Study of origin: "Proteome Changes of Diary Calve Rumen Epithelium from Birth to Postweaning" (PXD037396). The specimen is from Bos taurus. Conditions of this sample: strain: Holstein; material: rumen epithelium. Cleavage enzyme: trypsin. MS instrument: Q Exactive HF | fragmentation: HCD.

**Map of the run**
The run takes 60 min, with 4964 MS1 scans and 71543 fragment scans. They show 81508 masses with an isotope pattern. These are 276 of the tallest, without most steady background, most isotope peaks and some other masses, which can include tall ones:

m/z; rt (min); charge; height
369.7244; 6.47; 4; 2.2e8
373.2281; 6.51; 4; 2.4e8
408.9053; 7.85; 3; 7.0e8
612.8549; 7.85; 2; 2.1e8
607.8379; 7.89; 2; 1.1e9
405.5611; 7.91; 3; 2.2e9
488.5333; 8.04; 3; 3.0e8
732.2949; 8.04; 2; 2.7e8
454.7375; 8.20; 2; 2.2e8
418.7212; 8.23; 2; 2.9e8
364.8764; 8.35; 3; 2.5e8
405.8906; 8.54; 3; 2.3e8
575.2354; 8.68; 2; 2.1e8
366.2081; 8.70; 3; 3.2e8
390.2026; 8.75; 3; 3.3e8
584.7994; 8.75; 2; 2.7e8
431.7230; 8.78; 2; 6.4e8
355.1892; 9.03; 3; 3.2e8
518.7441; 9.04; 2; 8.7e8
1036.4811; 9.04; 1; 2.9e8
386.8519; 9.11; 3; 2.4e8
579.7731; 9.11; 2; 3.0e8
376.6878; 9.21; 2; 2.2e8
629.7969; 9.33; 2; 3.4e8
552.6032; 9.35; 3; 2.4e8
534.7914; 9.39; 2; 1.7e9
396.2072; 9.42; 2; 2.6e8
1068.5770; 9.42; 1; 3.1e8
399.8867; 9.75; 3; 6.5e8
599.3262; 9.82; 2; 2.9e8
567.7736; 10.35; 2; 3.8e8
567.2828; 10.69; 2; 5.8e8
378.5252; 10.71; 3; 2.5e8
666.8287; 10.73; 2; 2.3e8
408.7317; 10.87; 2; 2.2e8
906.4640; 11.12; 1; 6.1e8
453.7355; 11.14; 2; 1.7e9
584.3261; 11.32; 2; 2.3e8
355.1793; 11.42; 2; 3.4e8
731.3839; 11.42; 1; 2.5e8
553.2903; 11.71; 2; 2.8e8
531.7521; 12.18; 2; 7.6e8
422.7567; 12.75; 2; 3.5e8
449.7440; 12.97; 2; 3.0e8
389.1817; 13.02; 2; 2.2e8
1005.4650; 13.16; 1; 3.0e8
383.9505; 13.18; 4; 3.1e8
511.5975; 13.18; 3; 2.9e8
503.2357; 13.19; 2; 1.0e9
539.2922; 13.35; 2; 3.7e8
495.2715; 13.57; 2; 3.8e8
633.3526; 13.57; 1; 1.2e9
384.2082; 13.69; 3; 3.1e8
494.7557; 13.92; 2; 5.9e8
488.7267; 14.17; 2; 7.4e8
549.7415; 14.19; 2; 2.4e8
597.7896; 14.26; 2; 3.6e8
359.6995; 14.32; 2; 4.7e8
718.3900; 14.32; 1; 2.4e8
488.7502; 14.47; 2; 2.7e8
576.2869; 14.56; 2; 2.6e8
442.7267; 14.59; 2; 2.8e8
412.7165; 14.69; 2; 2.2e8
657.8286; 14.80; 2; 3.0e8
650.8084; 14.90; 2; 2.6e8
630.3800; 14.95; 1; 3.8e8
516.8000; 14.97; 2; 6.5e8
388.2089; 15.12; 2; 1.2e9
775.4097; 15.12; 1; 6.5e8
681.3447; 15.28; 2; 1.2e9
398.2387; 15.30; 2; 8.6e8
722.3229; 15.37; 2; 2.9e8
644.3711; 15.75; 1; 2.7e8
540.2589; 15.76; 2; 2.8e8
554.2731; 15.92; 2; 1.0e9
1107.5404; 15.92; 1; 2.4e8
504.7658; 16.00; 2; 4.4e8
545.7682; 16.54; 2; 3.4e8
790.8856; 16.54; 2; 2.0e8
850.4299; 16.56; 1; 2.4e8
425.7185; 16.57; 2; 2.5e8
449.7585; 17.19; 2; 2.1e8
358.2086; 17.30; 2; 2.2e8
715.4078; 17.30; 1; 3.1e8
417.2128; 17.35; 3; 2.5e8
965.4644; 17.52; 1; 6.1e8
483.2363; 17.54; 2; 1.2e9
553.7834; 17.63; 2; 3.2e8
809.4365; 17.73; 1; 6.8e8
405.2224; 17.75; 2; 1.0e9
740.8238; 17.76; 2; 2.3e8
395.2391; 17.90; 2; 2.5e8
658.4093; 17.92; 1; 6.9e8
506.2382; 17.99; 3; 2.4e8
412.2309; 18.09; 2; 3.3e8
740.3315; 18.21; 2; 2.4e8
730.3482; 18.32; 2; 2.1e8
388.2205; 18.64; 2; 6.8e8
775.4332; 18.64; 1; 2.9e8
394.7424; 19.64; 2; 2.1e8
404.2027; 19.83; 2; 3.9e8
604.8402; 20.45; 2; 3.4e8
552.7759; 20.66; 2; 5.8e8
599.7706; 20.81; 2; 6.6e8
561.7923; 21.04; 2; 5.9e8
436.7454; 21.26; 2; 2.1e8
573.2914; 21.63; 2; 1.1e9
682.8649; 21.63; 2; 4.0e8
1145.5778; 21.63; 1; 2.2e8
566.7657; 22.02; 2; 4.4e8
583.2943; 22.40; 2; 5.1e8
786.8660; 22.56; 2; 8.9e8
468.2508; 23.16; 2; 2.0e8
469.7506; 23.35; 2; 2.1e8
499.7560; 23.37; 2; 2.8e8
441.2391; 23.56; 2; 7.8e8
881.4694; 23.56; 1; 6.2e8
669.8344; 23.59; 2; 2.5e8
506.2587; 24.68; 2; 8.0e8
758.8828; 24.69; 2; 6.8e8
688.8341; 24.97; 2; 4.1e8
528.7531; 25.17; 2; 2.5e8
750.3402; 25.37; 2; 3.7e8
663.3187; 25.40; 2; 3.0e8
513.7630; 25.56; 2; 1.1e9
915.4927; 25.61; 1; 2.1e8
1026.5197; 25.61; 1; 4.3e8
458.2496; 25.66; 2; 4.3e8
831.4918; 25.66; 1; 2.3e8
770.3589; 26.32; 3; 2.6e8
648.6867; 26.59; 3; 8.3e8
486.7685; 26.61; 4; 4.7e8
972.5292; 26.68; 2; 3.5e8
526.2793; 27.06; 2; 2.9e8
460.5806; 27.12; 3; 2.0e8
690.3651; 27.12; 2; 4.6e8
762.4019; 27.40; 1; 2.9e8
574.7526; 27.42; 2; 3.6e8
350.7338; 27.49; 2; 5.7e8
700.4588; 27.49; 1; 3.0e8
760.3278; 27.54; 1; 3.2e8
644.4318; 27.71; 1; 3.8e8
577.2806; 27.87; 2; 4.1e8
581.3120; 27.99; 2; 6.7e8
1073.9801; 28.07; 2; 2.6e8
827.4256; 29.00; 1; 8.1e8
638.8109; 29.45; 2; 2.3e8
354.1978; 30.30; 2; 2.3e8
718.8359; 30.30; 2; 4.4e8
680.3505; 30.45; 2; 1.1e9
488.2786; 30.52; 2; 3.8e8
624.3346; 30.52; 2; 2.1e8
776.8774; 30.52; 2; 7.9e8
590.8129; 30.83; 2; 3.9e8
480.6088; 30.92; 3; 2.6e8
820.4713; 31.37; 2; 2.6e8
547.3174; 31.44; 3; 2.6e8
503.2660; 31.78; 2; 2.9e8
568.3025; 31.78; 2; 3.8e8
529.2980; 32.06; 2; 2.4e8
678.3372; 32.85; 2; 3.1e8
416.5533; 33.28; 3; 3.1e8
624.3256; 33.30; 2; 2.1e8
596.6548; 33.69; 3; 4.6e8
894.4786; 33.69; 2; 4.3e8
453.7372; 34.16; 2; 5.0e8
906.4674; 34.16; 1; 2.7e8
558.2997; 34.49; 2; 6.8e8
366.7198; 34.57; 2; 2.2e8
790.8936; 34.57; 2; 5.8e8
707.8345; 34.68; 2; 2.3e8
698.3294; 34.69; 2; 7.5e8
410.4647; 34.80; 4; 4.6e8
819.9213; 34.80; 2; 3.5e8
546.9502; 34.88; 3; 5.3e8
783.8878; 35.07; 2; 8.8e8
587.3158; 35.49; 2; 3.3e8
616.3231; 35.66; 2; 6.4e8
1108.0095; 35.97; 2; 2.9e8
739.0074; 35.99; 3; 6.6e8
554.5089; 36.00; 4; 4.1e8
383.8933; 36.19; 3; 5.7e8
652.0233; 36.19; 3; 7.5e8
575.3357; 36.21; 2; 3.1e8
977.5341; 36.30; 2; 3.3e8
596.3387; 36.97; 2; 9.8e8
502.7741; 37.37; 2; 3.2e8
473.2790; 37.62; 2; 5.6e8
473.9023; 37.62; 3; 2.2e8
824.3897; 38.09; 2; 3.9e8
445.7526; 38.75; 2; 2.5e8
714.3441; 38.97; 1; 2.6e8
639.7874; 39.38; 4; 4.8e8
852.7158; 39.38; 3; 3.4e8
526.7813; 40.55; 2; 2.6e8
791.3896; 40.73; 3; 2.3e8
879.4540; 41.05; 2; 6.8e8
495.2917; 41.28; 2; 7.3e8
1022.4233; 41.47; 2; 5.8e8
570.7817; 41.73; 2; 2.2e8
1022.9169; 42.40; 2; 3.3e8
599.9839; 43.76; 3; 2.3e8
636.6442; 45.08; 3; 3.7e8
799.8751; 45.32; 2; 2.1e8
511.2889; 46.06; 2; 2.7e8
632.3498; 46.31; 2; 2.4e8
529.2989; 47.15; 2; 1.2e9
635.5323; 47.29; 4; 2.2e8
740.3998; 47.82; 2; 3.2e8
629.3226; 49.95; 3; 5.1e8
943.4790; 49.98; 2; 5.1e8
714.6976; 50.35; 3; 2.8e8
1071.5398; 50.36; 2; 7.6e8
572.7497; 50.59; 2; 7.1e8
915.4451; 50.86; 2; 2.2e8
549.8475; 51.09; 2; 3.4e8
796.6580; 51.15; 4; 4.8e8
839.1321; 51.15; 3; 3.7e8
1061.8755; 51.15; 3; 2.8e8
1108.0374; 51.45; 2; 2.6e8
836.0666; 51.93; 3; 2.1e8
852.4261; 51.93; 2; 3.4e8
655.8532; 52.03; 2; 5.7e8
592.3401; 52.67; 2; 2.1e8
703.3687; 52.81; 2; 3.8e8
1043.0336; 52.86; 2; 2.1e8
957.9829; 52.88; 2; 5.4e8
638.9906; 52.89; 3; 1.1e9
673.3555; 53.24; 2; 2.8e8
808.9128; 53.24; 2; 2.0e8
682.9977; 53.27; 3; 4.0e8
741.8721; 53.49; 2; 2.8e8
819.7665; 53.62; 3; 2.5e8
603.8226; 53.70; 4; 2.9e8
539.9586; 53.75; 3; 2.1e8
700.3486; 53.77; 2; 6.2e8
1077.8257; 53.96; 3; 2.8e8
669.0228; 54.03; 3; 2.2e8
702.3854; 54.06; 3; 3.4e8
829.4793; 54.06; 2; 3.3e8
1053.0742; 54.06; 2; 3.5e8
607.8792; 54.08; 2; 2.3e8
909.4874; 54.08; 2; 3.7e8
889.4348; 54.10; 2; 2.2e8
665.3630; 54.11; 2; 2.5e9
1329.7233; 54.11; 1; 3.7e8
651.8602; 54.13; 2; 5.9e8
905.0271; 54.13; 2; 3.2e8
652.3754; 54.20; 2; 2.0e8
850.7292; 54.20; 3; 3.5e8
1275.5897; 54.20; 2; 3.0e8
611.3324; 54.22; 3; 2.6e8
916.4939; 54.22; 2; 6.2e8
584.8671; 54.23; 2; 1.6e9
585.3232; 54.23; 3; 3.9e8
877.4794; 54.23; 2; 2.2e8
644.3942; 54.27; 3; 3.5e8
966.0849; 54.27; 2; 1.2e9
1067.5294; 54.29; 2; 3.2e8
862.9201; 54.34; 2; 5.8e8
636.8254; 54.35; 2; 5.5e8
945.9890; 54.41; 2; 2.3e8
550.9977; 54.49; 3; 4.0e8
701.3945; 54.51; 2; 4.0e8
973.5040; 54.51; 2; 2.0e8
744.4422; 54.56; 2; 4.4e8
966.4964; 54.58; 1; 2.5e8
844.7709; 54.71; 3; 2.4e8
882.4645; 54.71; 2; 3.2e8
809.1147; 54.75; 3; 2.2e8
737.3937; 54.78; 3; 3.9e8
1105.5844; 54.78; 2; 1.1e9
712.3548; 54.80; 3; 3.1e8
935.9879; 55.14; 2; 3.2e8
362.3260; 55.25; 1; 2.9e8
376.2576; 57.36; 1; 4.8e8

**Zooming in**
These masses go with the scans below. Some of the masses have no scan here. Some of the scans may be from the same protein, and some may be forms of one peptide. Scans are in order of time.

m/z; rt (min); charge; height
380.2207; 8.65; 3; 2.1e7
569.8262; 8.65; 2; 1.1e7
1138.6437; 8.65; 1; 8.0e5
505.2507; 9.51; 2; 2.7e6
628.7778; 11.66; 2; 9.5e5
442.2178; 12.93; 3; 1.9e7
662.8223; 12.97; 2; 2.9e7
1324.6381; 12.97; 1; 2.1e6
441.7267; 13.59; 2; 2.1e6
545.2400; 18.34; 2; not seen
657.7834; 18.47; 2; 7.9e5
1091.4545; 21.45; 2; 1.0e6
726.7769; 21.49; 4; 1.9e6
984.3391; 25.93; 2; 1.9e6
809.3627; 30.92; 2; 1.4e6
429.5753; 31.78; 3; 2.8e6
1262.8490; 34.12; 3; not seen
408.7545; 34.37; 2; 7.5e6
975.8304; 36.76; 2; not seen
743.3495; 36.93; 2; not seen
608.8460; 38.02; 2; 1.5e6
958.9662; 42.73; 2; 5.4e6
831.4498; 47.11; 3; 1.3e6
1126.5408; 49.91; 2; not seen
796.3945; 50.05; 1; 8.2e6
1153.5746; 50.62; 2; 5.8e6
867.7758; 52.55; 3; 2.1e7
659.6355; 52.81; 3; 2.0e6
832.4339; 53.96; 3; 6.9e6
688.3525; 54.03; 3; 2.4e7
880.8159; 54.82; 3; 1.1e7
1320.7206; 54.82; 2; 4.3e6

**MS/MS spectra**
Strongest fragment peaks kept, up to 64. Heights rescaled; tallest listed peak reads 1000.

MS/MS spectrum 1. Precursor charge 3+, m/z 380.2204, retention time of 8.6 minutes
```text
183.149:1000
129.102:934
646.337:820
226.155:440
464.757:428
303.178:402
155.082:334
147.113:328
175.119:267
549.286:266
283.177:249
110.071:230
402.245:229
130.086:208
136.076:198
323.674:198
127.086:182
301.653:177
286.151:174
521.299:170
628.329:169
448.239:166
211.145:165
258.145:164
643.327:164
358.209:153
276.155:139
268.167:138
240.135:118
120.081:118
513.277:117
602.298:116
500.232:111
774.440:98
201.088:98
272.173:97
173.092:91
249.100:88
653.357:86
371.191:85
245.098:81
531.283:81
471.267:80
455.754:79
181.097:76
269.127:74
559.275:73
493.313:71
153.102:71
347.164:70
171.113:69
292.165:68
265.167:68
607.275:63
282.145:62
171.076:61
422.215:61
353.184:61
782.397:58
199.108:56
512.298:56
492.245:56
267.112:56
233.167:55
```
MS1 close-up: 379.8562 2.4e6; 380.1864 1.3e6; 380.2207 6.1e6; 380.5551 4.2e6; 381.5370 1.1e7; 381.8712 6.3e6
Matches:
1. PIGPKPTTAEK, probability 0.99
Fragment assignments:
a2	183.149
y1-H2O	129.102
y6	646.337
internal-PK	226.155
y9++	464.757
internal-GP	155.082
y1	147.113
y5	549.286
internal-GPK	283.177
y1-NH3	130.086
y6++	323.674
internal-GP-CO	127.086
y10++	521.299
y6-H2O	628.329
y4	448.239
b2	211.145
y2-H2O	258.145
y2	276.155
b3	268.167
internal-PTTAE	500.232
y7	774.440
internal-AE	201.088
internal-TA	173.092
internal-PTTA	371.191
y5-H2O	531.283
y9-H2O++	455.754
internal-PT-H2O	181.097
b5	493.313
internal-IG	171.113
internal-PT	199.108
y10-H2O++	512.298

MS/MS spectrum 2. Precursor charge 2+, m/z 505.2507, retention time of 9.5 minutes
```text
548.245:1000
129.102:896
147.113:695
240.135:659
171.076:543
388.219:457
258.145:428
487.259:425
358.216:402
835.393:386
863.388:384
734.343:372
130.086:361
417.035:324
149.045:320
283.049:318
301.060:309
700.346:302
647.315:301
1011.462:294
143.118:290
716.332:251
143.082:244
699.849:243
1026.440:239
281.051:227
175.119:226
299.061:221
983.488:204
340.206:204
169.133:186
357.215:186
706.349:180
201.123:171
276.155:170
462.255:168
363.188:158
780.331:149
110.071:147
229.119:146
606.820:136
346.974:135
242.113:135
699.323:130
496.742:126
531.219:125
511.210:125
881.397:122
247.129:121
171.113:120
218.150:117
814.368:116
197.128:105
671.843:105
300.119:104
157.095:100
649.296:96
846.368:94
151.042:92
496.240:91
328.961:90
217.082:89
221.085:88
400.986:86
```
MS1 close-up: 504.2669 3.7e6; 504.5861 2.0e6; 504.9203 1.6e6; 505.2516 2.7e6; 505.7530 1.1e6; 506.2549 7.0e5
Matches:
1. RFEDVSEK, probability 0.98
Fragment assignments:
b4	548.245
y1-H2O	129.102
y1	147.113
y2-H2O	258.145
a7	835.393
b7	863.388
b6	734.343
y1-NH3	130.086
b5	647.315
b6-H2O	716.332
a6	706.349
y2	276.155
y4	462.255
y3	363.188
parent-NH3++	496.742
b4-NH3	531.219
b7-NH3	846.368
parent-H2O++	496.240

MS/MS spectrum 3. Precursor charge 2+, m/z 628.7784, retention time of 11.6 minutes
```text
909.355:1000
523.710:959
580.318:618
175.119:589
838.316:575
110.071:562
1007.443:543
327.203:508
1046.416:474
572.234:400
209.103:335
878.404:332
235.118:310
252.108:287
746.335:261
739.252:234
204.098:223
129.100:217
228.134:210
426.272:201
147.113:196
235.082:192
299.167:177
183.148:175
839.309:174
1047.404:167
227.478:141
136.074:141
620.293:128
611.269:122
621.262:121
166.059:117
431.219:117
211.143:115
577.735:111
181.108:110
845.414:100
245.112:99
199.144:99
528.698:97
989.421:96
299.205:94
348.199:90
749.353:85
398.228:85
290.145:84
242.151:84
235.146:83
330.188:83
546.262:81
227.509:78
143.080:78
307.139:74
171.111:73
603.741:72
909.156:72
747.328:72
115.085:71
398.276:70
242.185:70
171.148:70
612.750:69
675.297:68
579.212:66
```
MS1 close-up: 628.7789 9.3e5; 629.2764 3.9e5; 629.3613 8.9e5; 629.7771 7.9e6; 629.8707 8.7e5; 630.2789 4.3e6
Matches:
1. LPHAVC(+57.02)C(+57.02)EDR, probability 0.99
Fragment assignments:
y7	909.355
y8++	523.710
y1	175.119
y6	838.316
imm H	110.071
y8	1046.416
y9++	572.234
internal-HA	209.103
internal-PH	235.118
y5	739.252
a2	183.148
b2	211.143
internal-HA-CO	181.108
b3	348.199
y2	290.145
b3-H2O	330.188
internal-AV	171.111
y4	579.212

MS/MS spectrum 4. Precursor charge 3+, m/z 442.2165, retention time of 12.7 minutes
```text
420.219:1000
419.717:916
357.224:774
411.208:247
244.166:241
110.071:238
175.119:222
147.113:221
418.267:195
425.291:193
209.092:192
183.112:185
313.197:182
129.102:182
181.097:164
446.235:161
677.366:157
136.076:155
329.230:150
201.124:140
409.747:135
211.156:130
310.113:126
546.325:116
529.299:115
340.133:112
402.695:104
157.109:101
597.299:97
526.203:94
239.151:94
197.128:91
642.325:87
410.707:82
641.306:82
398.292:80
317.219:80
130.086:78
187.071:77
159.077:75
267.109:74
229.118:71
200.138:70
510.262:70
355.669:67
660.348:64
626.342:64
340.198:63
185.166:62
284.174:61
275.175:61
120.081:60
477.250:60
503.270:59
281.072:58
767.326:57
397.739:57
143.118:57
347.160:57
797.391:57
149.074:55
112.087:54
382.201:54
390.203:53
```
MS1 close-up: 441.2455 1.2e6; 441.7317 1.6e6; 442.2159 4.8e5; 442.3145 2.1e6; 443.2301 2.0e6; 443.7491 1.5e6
Matches:
1. EVIDAAESPEHK, probability 0.90
Fragment assignments:
imm H	110.071
y1	147.113
y1-H2O	129.102
a2	201.124
y5	597.299
y1-NH3	130.086
b2	229.118
y4	510.262
y2	284.174
y7	797.391

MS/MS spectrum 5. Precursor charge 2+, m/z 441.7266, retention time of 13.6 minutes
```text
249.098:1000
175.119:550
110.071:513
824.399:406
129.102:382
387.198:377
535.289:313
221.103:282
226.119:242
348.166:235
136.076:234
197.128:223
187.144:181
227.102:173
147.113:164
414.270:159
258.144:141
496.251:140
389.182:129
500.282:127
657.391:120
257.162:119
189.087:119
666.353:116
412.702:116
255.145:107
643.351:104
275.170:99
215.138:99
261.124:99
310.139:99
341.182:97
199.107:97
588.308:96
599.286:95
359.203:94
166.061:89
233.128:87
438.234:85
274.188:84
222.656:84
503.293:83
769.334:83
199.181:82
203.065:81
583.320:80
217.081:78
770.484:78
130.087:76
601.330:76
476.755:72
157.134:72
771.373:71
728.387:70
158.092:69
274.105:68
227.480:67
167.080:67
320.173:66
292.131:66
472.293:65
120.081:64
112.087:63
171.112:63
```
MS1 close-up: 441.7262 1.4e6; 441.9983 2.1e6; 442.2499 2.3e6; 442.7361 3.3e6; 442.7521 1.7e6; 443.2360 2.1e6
Matches:
1. (-17.03)-QHVPYQK, probability 0.99
Fragment assignments:
b2	249.098
imm H	110.071
y1-H2O	129.102
y4	535.289
a2	221.103
b3	348.166
imm Y	136.076
y1	147.113
y2-NH3	258.144
internal-PYQ	389.182
y2-H2O	257.162
y2	275.170
y3	438.234
y1-NH3	130.087
a3	320.173
Likely co-fragmented peptide: RTEITIVKPQESAHR/4 at m/z 442.00, with y1 175.119, b3 387.198, b4 500.282, y5 599.286, b5 601.330, y7 824.399

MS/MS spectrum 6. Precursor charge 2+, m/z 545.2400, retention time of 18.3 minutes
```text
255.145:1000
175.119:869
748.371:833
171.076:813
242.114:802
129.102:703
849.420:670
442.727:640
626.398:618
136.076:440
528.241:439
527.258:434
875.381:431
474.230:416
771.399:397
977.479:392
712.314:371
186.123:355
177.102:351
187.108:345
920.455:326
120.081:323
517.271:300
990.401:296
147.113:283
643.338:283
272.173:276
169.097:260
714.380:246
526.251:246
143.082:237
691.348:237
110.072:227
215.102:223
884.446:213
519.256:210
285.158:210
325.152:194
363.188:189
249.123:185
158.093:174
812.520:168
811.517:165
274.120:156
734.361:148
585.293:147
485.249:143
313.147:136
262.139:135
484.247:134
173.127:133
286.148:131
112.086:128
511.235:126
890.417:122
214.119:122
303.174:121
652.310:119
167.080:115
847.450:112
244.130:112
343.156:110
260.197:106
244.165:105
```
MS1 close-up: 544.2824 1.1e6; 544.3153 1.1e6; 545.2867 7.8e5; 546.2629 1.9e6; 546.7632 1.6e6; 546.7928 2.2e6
Matches:
1. VDYGEYTDK, probability 0.99
Fragment assignments:
y1-H2O	129.102
imm Y	136.076
y7	875.381
y6	712.314
a2	187.108
y8	990.401
y1	147.113
y4	526.251
b2	215.102
y3	363.188
y2	262.139
y2-H2O	244.130

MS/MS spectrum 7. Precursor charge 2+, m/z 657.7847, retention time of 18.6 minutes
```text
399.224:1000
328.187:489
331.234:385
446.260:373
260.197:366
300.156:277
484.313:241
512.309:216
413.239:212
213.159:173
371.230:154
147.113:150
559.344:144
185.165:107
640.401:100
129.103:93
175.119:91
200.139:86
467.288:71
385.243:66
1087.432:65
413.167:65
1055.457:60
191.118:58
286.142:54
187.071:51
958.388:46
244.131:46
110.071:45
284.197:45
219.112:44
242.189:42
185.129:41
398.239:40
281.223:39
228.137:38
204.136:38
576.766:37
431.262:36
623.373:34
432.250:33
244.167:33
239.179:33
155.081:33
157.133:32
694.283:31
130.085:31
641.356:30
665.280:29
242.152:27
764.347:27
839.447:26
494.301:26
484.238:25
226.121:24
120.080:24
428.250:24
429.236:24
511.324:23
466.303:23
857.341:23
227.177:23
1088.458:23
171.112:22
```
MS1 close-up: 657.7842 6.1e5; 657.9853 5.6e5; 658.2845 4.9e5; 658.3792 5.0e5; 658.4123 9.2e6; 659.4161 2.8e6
Matches:
1. NLETYC(+57.02)EETR, probability 0.90
Fragment assignments:
y1	175.119
a2	200.139
y8	1087.432
y7	958.388
b2	228.137
y5	694.283
y6	857.341

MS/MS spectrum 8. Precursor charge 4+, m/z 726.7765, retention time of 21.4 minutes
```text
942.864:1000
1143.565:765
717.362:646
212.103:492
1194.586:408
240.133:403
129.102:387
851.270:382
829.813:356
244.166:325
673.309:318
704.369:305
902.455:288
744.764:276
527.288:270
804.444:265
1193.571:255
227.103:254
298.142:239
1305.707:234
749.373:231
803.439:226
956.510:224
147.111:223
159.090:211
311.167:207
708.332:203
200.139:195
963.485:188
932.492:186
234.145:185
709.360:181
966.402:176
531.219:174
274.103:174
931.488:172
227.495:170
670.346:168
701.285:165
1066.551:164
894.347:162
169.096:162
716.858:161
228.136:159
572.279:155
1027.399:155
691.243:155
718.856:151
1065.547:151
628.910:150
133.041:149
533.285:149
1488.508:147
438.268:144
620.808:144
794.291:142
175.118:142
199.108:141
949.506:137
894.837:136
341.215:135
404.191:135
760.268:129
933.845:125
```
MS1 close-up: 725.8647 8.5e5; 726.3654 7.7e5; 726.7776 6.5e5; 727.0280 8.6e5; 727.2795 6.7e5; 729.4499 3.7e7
Matches:
1. SGEWAC(+57.02)C(+57.02)PAPEAVC(+57.02)C(+57.02)SDHQHC(+57.02)C(+57.02)PK as its M+1 isotope, probability 0.99
Fragment assignments:
y15++	942.864
y1-H2O	129.102
b7	851.270
y13++	829.813
y2	244.166
y11++	744.764
y1	147.111
imm W	159.090
y7	966.402
b5	531.219
b3	274.103
y5	701.285
y14++	894.347
b6	691.243
y15+++	628.910
imm C(cam)	133.041
y11	1488.508
y12++	794.291
y3	404.191
y15-H2O++	933.845

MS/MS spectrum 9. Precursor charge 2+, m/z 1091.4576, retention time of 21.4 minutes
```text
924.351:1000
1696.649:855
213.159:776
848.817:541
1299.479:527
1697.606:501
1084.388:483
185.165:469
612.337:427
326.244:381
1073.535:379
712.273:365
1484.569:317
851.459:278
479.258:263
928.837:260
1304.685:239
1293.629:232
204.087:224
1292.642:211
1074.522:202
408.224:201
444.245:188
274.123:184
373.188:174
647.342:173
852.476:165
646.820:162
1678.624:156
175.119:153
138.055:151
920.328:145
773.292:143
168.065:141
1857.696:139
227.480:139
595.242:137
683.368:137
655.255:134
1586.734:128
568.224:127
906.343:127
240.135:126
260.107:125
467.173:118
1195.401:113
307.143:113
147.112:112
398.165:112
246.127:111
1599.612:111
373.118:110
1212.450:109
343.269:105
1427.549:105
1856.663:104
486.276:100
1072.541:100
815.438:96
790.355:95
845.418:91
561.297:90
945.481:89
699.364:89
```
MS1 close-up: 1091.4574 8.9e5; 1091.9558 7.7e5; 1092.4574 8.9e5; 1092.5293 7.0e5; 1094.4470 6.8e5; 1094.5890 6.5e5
Matches:
1. VILC(+57.02)PDGQSQC(+57.02)PDGSTC(+57.02)C(+57.02)K, probability 0.99
Fragment assignments:
y8	924.351
y15	1696.649
b2	213.159
y15++	848.817
y11	1299.479
y9	1084.388
a2	185.165
b3	326.244
y6	712.273
y13	1484.569
y16++	928.837
internal-LC(+57.02)	274.123
y15-H2O	1678.624
y16-NH3++	920.328
y5	655.255
y4	568.224
y8-H2O	906.343
y3	467.173
y10-NH3	1195.401
y2	307.143
y1	147.112
internal-PDGQ	398.165
internal-LC(+57.02)-CO	246.127
y14	1599.612
internal-C(+57.02)PD	373.118
y10	1212.450
y12	1427.549
y16	1856.663
b4	486.276

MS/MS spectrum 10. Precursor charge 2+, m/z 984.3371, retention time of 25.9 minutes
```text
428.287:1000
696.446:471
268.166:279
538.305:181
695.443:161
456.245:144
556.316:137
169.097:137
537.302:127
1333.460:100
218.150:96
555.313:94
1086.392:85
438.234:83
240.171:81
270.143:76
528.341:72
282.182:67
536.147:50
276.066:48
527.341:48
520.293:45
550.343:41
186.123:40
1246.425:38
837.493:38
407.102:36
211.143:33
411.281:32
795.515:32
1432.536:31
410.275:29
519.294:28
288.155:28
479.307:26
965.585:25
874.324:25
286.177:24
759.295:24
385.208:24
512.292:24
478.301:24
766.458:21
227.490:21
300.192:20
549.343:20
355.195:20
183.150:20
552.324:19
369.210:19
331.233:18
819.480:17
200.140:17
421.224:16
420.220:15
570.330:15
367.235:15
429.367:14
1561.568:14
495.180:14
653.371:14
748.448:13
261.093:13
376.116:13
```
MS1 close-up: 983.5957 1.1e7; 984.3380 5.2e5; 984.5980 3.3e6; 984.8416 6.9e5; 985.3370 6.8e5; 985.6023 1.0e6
Matches:
1. C(+57.02)DMEVSC(+57.02)PDDYTC(+57.02)C(+57.02)R, probability 0.90
Fragment assignments:
y10	1333.460
y8	1086.392
b4	536.147
b2	276.066
y9	1246.425
b3	407.102
y11	1432.536
y6	874.324
y5	759.295
y12	1561.568
y3	495.180

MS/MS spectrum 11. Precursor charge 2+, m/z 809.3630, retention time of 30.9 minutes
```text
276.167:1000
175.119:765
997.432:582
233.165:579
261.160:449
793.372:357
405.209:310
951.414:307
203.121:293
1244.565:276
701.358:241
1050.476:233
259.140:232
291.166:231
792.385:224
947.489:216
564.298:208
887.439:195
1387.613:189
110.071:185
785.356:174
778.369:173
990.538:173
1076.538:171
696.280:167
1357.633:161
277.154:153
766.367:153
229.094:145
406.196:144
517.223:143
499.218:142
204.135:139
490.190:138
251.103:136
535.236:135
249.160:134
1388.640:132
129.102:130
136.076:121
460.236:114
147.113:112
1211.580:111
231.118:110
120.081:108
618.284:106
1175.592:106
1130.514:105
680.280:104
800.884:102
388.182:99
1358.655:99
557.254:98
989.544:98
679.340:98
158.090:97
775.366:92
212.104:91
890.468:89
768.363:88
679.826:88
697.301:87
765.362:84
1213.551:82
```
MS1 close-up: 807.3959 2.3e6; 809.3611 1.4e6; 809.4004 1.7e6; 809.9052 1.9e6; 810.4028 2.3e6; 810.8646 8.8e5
Matches:
1. DYQTLPDGHMPGMR, probability 0.80
2. MVSSYVGENAEFER, probability 0.05
3. none of these, probability 0.15
The evidence is split between these peptides.
Fragment assignments (top candidate):
y1	175.119
y9	997.432
imm H	110.071
y7	785.356
y9++	499.218
b4-H2O	490.190
a2	251.103
imm Y	136.076
y4	460.236
y11	1211.580
y1-NH3	158.090

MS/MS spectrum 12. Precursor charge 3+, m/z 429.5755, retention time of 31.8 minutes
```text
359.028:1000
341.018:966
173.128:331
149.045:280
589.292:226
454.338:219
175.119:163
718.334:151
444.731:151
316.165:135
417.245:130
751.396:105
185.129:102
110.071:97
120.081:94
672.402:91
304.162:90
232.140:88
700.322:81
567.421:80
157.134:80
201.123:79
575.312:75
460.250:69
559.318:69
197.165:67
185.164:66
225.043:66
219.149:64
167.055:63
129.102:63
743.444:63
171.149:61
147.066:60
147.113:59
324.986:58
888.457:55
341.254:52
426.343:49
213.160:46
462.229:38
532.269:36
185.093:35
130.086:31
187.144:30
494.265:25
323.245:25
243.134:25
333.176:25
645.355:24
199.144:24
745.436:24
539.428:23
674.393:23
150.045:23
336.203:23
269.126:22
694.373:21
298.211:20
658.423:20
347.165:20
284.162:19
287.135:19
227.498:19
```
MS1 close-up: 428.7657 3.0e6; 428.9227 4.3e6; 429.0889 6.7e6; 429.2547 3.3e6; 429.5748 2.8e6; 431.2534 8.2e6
Matches:
1. TVVVHGFTLGEK, probability 0.99
Fragment assignments:
a2	173.128
y8++	444.731
y7	751.396
imm H	110.071
imm F	120.081
b2	201.123
y1-H2O	129.102
y1	147.113
y8	888.457
y1-NH3	130.086
y9++	494.265
y3	333.176
y6	694.373
Likely co-fragmented peptide: KLVIIEGDLER/3 at m/z 428.92, with y1 175.119, y2 304.162, b3 341.254, y3 417.245, b4 454.338, y4 532.269, b5 567.421, y5 589.292, y6 718.334

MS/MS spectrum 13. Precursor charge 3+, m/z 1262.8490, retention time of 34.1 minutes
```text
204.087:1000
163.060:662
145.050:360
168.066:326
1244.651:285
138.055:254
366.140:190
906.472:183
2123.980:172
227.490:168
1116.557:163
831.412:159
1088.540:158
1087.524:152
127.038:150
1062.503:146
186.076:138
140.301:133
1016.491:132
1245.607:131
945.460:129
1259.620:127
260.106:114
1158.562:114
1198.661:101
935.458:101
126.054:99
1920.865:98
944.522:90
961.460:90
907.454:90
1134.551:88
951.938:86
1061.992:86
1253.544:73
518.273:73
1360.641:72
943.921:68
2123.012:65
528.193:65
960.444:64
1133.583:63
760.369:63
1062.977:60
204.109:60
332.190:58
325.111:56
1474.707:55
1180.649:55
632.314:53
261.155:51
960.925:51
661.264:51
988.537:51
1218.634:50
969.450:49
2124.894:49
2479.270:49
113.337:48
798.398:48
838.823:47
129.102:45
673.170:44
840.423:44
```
Matches:
1. MQWN(+1864.63)TTAAANAQNWANK as its M+2 isotope, probability 0.90
Fragment assignments:
HexNAc	204.087
HexNAc-2H2O	168.066
HexNAc fragment	138.055
HexHexNAc	366.140
y7	831.412
y10	1087.524
HexNAc-H2O	186.076
y9	1016.491
y8	945.460
y12	1259.620
b2	260.106
y11	1158.562
Y1++	1061.992
y4	518.273
y13	1360.641
Hex2HexNAc	528.193
Y0++	960.444
y6	760.369
y3	332.190
y14	1474.707
y5	632.314
y2	261.155
b5	661.264
y1-H2O	129.102

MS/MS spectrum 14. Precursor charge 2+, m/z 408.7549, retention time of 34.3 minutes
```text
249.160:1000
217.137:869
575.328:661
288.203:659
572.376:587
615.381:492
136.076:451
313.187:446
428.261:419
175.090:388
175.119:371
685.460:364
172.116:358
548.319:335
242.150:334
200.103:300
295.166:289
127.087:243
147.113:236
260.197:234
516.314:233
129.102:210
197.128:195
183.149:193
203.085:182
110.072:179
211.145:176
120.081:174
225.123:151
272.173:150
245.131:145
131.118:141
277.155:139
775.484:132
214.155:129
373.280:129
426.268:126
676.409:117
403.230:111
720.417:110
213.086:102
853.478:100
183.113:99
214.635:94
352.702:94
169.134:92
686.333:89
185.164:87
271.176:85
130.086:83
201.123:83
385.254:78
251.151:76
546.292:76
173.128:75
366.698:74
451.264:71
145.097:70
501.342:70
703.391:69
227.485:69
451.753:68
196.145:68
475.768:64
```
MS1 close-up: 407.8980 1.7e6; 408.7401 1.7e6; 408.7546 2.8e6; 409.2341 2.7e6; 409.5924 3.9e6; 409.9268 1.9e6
Matches:
1. QLAMILK, probability 0.70
2. none of these, probability 0.30
Fragment assignments:
b3	313.187
b2	242.150
y1	147.113
y2	260.197
y1-H2O	129.102
b2-NH3	225.123
a2	214.155
y3	373.280
y1-NH3	130.086

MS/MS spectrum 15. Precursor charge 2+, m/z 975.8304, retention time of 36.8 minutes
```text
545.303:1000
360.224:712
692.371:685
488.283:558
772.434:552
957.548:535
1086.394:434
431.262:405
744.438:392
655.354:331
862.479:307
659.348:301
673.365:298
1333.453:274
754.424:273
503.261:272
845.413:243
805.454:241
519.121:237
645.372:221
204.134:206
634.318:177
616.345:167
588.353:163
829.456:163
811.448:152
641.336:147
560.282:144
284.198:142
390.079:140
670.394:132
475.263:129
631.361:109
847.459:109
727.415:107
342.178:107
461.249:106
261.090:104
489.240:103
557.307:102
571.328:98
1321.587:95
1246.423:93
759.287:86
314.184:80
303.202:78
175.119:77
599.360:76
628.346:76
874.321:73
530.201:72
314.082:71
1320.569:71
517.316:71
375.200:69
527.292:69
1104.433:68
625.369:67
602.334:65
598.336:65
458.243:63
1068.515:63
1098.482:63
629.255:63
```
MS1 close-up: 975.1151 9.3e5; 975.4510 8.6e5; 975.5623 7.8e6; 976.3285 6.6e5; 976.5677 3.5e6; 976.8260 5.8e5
Matches:
1. C(+39.99)DMEVSC(+57.02)PDDYTC(+57.02)C(+57.02)R, probability 0.35
2. none of these, probability 0.65
Fragment assignments:
y8	1086.394
y10	1333.453
b4	519.121
b3	390.079
y9	1246.423
y5	759.287
y1	175.119
y6	874.321

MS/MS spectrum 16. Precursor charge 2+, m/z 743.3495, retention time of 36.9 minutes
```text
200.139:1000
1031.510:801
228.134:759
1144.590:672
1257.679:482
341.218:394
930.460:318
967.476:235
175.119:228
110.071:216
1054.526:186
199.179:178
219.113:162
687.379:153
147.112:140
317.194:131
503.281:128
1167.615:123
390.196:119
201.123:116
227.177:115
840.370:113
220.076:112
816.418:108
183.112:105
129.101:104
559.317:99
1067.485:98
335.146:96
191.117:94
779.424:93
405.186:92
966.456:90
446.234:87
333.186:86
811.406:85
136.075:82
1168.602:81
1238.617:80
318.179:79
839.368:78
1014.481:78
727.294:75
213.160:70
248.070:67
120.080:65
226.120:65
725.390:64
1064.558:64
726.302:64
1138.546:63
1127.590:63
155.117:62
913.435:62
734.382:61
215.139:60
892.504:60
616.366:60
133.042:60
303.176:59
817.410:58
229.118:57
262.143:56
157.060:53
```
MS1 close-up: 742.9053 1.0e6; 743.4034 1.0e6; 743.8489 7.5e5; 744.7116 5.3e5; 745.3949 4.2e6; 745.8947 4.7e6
Matches:
1. C(+57.02)SSSGDLYILGADK, probability 0.90
Fragment assignments:
y1	147.112
y5	503.281
y4	390.196
a2	220.076
y1-H2O	129.101
y7	779.424
imm Y	136.075
y12	1238.617
b2	248.070
y10	1064.558
y8	892.504
y6	616.366
a1	133.042
y2	262.143
Likely co-fragmented peptide: NILLTNEQLEAAR/2 at m/z 742.90, with y1 175.119, b2 228.134, y3 317.194, b3 341.218, y4 446.234, y5 559.317, y6 687.379, y7 816.418, y8 930.460, y9 1031.510, y10 1144.590, y11 1257.679

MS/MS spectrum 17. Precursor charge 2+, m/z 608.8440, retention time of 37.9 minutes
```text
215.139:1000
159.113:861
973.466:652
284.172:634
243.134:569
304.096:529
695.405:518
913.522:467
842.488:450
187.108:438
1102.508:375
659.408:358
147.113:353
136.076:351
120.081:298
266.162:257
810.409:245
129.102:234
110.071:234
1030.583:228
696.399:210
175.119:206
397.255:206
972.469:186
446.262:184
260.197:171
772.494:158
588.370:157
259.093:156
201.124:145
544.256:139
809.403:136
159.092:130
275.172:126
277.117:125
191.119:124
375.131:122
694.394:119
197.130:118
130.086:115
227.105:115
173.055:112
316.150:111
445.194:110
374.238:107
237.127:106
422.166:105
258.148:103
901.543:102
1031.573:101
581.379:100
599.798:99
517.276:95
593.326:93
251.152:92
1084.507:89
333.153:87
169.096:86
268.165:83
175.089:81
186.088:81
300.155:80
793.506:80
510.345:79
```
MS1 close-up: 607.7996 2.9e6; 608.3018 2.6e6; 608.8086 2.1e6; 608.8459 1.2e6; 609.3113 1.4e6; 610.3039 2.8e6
Matches:
1. SVEEIATLVQK, probability 0.99
Fragment assignments:
a2	159.113
b2	187.108
y6	659.408
y1	147.113
y1-H2O	129.102
y9	1030.583
y7	772.494
y5	588.370
y2	275.172
y1-NH3	130.086
b3	316.150
b4	445.194
y3	374.238
y2-NH3	258.148
y8	901.543
b2-H2O	169.096

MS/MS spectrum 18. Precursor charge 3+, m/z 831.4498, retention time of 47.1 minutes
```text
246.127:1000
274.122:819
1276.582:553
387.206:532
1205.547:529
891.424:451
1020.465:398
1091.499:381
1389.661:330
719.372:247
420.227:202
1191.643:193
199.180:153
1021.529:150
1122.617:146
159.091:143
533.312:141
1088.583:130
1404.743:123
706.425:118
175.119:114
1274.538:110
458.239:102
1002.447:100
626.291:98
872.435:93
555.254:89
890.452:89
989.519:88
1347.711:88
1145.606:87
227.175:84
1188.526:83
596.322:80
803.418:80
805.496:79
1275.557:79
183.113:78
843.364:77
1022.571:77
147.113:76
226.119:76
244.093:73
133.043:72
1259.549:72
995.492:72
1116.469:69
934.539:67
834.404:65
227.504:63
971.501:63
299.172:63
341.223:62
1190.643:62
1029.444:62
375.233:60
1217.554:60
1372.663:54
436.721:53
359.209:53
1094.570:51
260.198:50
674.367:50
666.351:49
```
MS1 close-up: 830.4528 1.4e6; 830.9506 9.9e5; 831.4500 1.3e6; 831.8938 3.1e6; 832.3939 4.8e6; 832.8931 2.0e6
Matches:
1. AHLQGPAGASVVGPQTSEVFAITVR, probability 0.90
Fragment assignments:
y10	1122.617
b12	1088.583
y13	1404.743
y6	706.425
y1	175.119
b10-H2O	872.435
b10	890.452
b11	989.519
b13	1145.606
b9	803.418
y7	805.496
y8	934.539
b11-H2O	971.501
y3	375.233
b10-H2O++	436.721
y12++	674.367
Likely co-fragmented peptide: C(+57.02)LLANAEGDGELC(+57.02)IK/2 at m/z 831.90, with y1 147.113, y2 260.198, b2 274.122, b3 387.206, y3 420.227, y4 533.312, y6 719.372, y7 834.404, y8 891.424, y9 1020.465, y10 1091.499, y11 1205.547, y12 1276.582, y13 1389.661

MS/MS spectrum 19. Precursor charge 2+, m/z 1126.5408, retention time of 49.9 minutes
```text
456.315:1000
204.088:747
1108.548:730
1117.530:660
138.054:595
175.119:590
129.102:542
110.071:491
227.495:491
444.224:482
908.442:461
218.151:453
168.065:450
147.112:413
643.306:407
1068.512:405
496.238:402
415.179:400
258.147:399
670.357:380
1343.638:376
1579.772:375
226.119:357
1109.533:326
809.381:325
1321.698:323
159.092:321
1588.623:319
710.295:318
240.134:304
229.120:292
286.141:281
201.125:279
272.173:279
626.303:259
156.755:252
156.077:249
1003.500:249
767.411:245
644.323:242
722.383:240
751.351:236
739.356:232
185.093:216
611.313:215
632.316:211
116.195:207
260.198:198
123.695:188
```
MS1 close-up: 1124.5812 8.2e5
Matches:
1. DGIEKEHVEEISELFYDAK as its M+1 isotope, probability 0.99
Fragment assignments:
parent-NH3++	1117.530
y1-H2O	129.102
imm H	110.071
b8	908.442
y2	218.151
y1	147.112
y5	643.306
y18++	1068.512
y4	496.238
b4	415.179
a3	258.147
y11	1343.638
y13	1579.772
b7	809.381
b3	286.141
y2-NH3	201.125
y6-NH3	739.356

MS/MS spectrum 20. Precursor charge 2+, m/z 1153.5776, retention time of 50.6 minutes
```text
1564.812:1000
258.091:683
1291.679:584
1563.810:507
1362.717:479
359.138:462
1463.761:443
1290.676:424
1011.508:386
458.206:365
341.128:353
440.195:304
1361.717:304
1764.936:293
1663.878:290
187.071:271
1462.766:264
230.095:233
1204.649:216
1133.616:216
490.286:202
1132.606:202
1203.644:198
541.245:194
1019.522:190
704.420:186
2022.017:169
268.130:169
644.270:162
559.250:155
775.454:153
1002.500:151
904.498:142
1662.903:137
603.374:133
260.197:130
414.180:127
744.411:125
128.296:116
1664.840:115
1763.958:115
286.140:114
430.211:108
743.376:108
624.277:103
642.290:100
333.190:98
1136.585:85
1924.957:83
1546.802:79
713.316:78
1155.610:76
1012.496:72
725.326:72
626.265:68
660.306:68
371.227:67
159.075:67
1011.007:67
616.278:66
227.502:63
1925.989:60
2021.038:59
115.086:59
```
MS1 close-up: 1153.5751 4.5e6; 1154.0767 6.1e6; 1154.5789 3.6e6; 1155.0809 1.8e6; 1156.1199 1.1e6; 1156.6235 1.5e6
Matches:
1. GEVPC(+57.02)TVTTASALDEATLTELK, probability 0.99
Fragment assignments:
y12 iso1	1291.679
y15	1563.810
y13 iso1	1362.717
internal-PC(+57.02)T	359.138
y14 iso1	1463.761
y12	1290.676
internal-VPC(+57.02)T	458.206
internal-PC(+57.02)T-H2O	341.128
y13	1361.717
b2	187.071
y14	1462.766
y11 iso1	1204.649
y10 iso1	1133.616
y4	490.286
y10	1132.606
y11	1203.644
y9	1019.522
y6	704.420
b3-H2O	268.130
b6	644.270
internal-PC(+57.02)TVT	559.250
y7	775.454
y9-NH3	1002.500
y8	904.498
y5	603.374
y2	260.197
b3	286.140
b7-H2O	725.326
b6-H2O	626.265
internal-PC(+57.02)TVTT	660.306
y3-H2O	371.227
a2	159.075
y19++	1011.007
a6	616.278

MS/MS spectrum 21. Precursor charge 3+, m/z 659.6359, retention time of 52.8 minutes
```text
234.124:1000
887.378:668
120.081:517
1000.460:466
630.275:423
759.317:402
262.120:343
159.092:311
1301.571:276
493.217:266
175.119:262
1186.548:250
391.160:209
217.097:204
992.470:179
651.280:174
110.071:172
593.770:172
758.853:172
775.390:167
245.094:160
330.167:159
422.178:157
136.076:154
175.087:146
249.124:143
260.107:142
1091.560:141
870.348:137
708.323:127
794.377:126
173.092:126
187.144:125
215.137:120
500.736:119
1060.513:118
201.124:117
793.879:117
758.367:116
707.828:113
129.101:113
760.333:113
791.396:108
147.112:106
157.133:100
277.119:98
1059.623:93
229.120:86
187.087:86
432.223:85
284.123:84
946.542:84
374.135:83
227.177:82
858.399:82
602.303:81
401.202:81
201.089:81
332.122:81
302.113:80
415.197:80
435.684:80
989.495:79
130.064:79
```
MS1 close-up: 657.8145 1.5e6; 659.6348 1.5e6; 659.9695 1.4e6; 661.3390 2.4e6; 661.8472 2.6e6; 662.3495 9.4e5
Matches:
1. NFEATLDWLQEHAC(+57.02)SR, probability 0.99
Fragment assignments:
a2	234.124
y7	887.378
imm F	120.081
y8	1000.460
y5	630.275
y6	759.317
b2	262.120
imm W	159.092
y10	1301.571
y4	493.217
y1	175.119
y9	1186.548
b3	391.160
y10++	651.280
imm H	110.071
y9++	593.770
b2-NH3	245.094
internal-TLD	330.167
y3	422.178
internal-FE-CO	249.124
y7-NH3	870.348
y13++ iso1	794.377
internal-AT	173.092
internal-TL-CO	187.144
internal-TL	215.137
y8++	500.736
y13++	793.879
y12++	758.367
y11++	707.828
internal-FE	277.119
b3-NH3	374.135
y14++	858.399
internal-ATLD	401.202
internal-EA	201.089
internal-DW	302.113
internal-LDW	415.197
y7-NH3++	435.684

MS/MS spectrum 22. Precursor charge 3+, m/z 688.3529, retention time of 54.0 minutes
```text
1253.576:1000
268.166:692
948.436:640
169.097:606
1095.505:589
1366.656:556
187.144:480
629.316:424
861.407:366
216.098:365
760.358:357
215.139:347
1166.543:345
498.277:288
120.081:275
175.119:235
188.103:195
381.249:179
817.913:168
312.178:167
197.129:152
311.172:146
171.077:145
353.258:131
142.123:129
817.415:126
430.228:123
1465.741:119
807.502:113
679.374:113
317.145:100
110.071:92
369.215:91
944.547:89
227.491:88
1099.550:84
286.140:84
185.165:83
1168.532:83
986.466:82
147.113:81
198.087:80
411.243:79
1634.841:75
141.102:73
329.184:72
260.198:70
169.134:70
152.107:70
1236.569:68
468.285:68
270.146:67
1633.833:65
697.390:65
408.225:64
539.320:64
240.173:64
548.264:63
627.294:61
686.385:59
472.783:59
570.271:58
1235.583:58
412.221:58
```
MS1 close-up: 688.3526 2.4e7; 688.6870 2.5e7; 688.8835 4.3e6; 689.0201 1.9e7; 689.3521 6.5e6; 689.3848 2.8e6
Matches:
1. LTNTPAVISAFSTMMSVHR, probability 0.99
Fragment assignments:
y11	1253.576
internal-PAV	268.166
y8	948.436
internal-PA	169.097
y9	1095.505
y12	1366.656
a2	187.144
y5	629.316
y7	861.407
internal-TN	216.098
y6	760.358
b2	215.139
y10	1166.543
y4	498.277
imm F	120.081
y1	175.119
internal-TN-CO	188.103
internal-PAVI	381.249
y15++ iso1	817.913
y2	312.178
b2-H2O	197.129
b3-H2O	311.172
y15++	817.415
b4	430.228
y13	1465.741
b7-H2O	679.374
internal-TNT	317.145
imm H	110.071
internal-TPAV	369.215
internal-TN-H2O	198.087
y3	411.243
y15 iso1	1634.841
internal-PA-CO	141.102
b3	329.184
y11-NH3	1236.569
internal-PAVIS	468.285
internal-TPA	270.146
y15	1633.833
b7	697.390
internal-PAVISA	539.320
y9++	548.264
y11++	627.294
y11-H2O	1235.583
b4-H2O	412.221

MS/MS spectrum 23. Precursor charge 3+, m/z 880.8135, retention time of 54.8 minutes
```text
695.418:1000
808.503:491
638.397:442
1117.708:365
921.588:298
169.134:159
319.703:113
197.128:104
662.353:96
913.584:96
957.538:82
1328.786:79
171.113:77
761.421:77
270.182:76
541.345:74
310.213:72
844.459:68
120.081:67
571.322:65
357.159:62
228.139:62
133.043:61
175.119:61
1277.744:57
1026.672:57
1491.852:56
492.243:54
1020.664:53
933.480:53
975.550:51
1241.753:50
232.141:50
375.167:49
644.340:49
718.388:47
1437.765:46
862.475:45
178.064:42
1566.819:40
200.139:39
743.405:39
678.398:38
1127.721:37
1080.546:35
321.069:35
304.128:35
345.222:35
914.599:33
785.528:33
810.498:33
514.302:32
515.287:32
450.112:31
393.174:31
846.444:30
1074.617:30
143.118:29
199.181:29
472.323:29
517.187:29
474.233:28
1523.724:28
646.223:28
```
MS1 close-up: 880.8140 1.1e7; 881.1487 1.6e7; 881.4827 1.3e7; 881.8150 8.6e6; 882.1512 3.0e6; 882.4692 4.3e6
Matches:
1. FSSAVGLVTIVEC(+57.02)C(+57.02)PVLLGPPVLGR, probability 0.99
Fragment assignments:
y7	695.418
y8	808.503
y6	638.397
y11	1117.708
y9	921.588
internal-PV-CO	169.134
y6++	319.703
internal-PV	197.128
b7	662.353
b10-H2O	957.538
internal-AV	171.113
b8	761.421
internal-VGL	270.182
y5	541.345
internal-PVL	310.213
b9-H2O	844.459
imm F	120.081
internal-C(+57.02)PV	357.159
imm C(cam)	133.043
y1	175.119
y12	1277.744
b5	492.243
y10	1020.664
b10	975.550
y2	232.141
b4-H2O	375.167
b7-H2O	644.340
y13	1437.765
b9	862.475
y14	1566.819
b8-H2O	743.405
y7-NH3	678.398
internal-C(+57.02)C(+57.02)	321.069
b3-H2O	304.128
y3	345.222
internal-EC(+57.02)C(+57.02)	450.112
b4	393.174
b11	1074.617
internal-AV-CO	143.118
internal-C(+57.02)C(+57.02)PV	517.187
b5-H2O	474.233
b14	1523.724

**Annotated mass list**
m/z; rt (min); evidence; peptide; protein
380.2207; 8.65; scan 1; PIGPKPTTAEK; SLC16A1
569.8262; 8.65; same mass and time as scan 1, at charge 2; PIGPKPTTAEK; SLC16A1
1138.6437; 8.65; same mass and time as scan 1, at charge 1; PIGPKPTTAEK; SLC16A1
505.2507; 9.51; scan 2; RFEDVSEK; a variant or close relative of GSS
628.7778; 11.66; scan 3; LPHAVC(+57.02)C(+57.02)EDR; GRN
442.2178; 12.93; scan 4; EVIDAAESPEHK; SLC16A1
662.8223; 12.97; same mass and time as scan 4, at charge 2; EVIDAAESPEHK; SLC16A1
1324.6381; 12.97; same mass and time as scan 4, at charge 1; EVIDAAESPEHK; SLC16A1
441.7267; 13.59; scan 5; (-17.03)-QHVPYQK; CRISP3
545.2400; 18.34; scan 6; VDYGEYTDK; SSBP1
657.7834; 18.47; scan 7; NLETYC(+57.02)EETR; LARS1
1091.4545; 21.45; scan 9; VILC(+57.02)PDGQSQC(+57.02)PDGSTC(+57.02)C(+57.02)K; GRN
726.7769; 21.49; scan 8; SGEWAC(+57.02)C(+57.02)PAPEAVC(+57.02)C(+57.02)SDHQHC(+57.02)C(+57.02)PK as its M+1 isotope; GRN
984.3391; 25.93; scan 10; C(+57.02)DMEVSC(+57.02)PDDYTC(+57.02)C(+57.02)R; GRN
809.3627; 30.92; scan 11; DYQTLPDGHMPGMR (uncertain); ABLIM1, if the peptide is right
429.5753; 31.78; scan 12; TVVVHGFTLGEK; IARS2
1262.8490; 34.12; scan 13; MQWN(+1864.63)TTAAANAQNWANK as its M+2 isotope; CRISP3
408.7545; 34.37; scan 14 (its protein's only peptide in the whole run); QLAMILK (uncertain); INSIG2, if the peptide is right (rests on one peptide)
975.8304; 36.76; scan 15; C(+39.99)DMEVSC(+57.02)PDDYTC(+57.02)C(+57.02)R (only a guess); GRN, if the peptide is right
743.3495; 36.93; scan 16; C(+57.02)SSSGDLYILGADK; IARS2
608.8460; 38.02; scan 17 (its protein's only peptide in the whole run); SVEEIATLVQK; MRPL43 (rests on one peptide)
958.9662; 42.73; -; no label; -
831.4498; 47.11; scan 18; AHLQGPAGASVVGPQTSEVFAITVR; CSPG4
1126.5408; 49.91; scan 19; DGIEKEHVEEISELFYDAK as its M+1 isotope; RUVBL1
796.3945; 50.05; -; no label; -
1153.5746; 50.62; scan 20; GEVPC(+57.02)TVTTASALDEATLTELK; ATP5PO
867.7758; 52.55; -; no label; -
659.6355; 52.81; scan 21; NFEATLDWLQEHAC(+57.02)SR; LARS1
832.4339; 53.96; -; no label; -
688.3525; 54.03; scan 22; LTNTPAVISAFSTMMSVHR; ATP5PO
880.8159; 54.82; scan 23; FSSAVGLVTIVEC(+57.02)C(+57.02)PVLLGPPVLGR; SLC16A1
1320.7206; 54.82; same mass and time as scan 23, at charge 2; FSSAVGLVTIVEC(+57.02)C(+57.02)PVLLGPPVLGR; SLC16A1

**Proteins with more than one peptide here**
- Scans 1, 4 and 23: 3 peptides of Monocarboxylate transporter 1 (SLC16A1, Q3MHW6). These scans cover residues 197-207, 387-411 and 477-488 of its 501 residues.
- Scans 3, 8, 9 and 10: 4 peptides of Progranulin (GRN, E1BHY6). These scans cover residues 210-228, 288-302, 387-410 and 473-482 of its 597 residues. Scan 15 may belong here too.
- Scans 5 and 13: 2 peptides of Cysteine-rich secretory protein 2 (CRISP3, Q3ZCL0). These scans cover residues 62-78 and 180-186 of its 244 residues.
- Scans 7 and 21: 2 peptides of Leucine--tRNA ligase, cytoplasmic (LARS1, A0A3S5ZPT9). These scans cover residues 549-558 and 560-575 of its 1176 residues.
- Scans 12 and 16: 2 peptides of Isoleucine--tRNA ligase, mitochondrial (IARS2, G3MWG4). These scans cover residues 323-336 and 650-661 of its 1012 residues.
- Scans 20 and 22: 2 peptides of ATP synthase peripheral stalk subunit OSCP, mitochondrial (ATP5PO, P13621). These scans cover residues 118-158 of its 213 residues.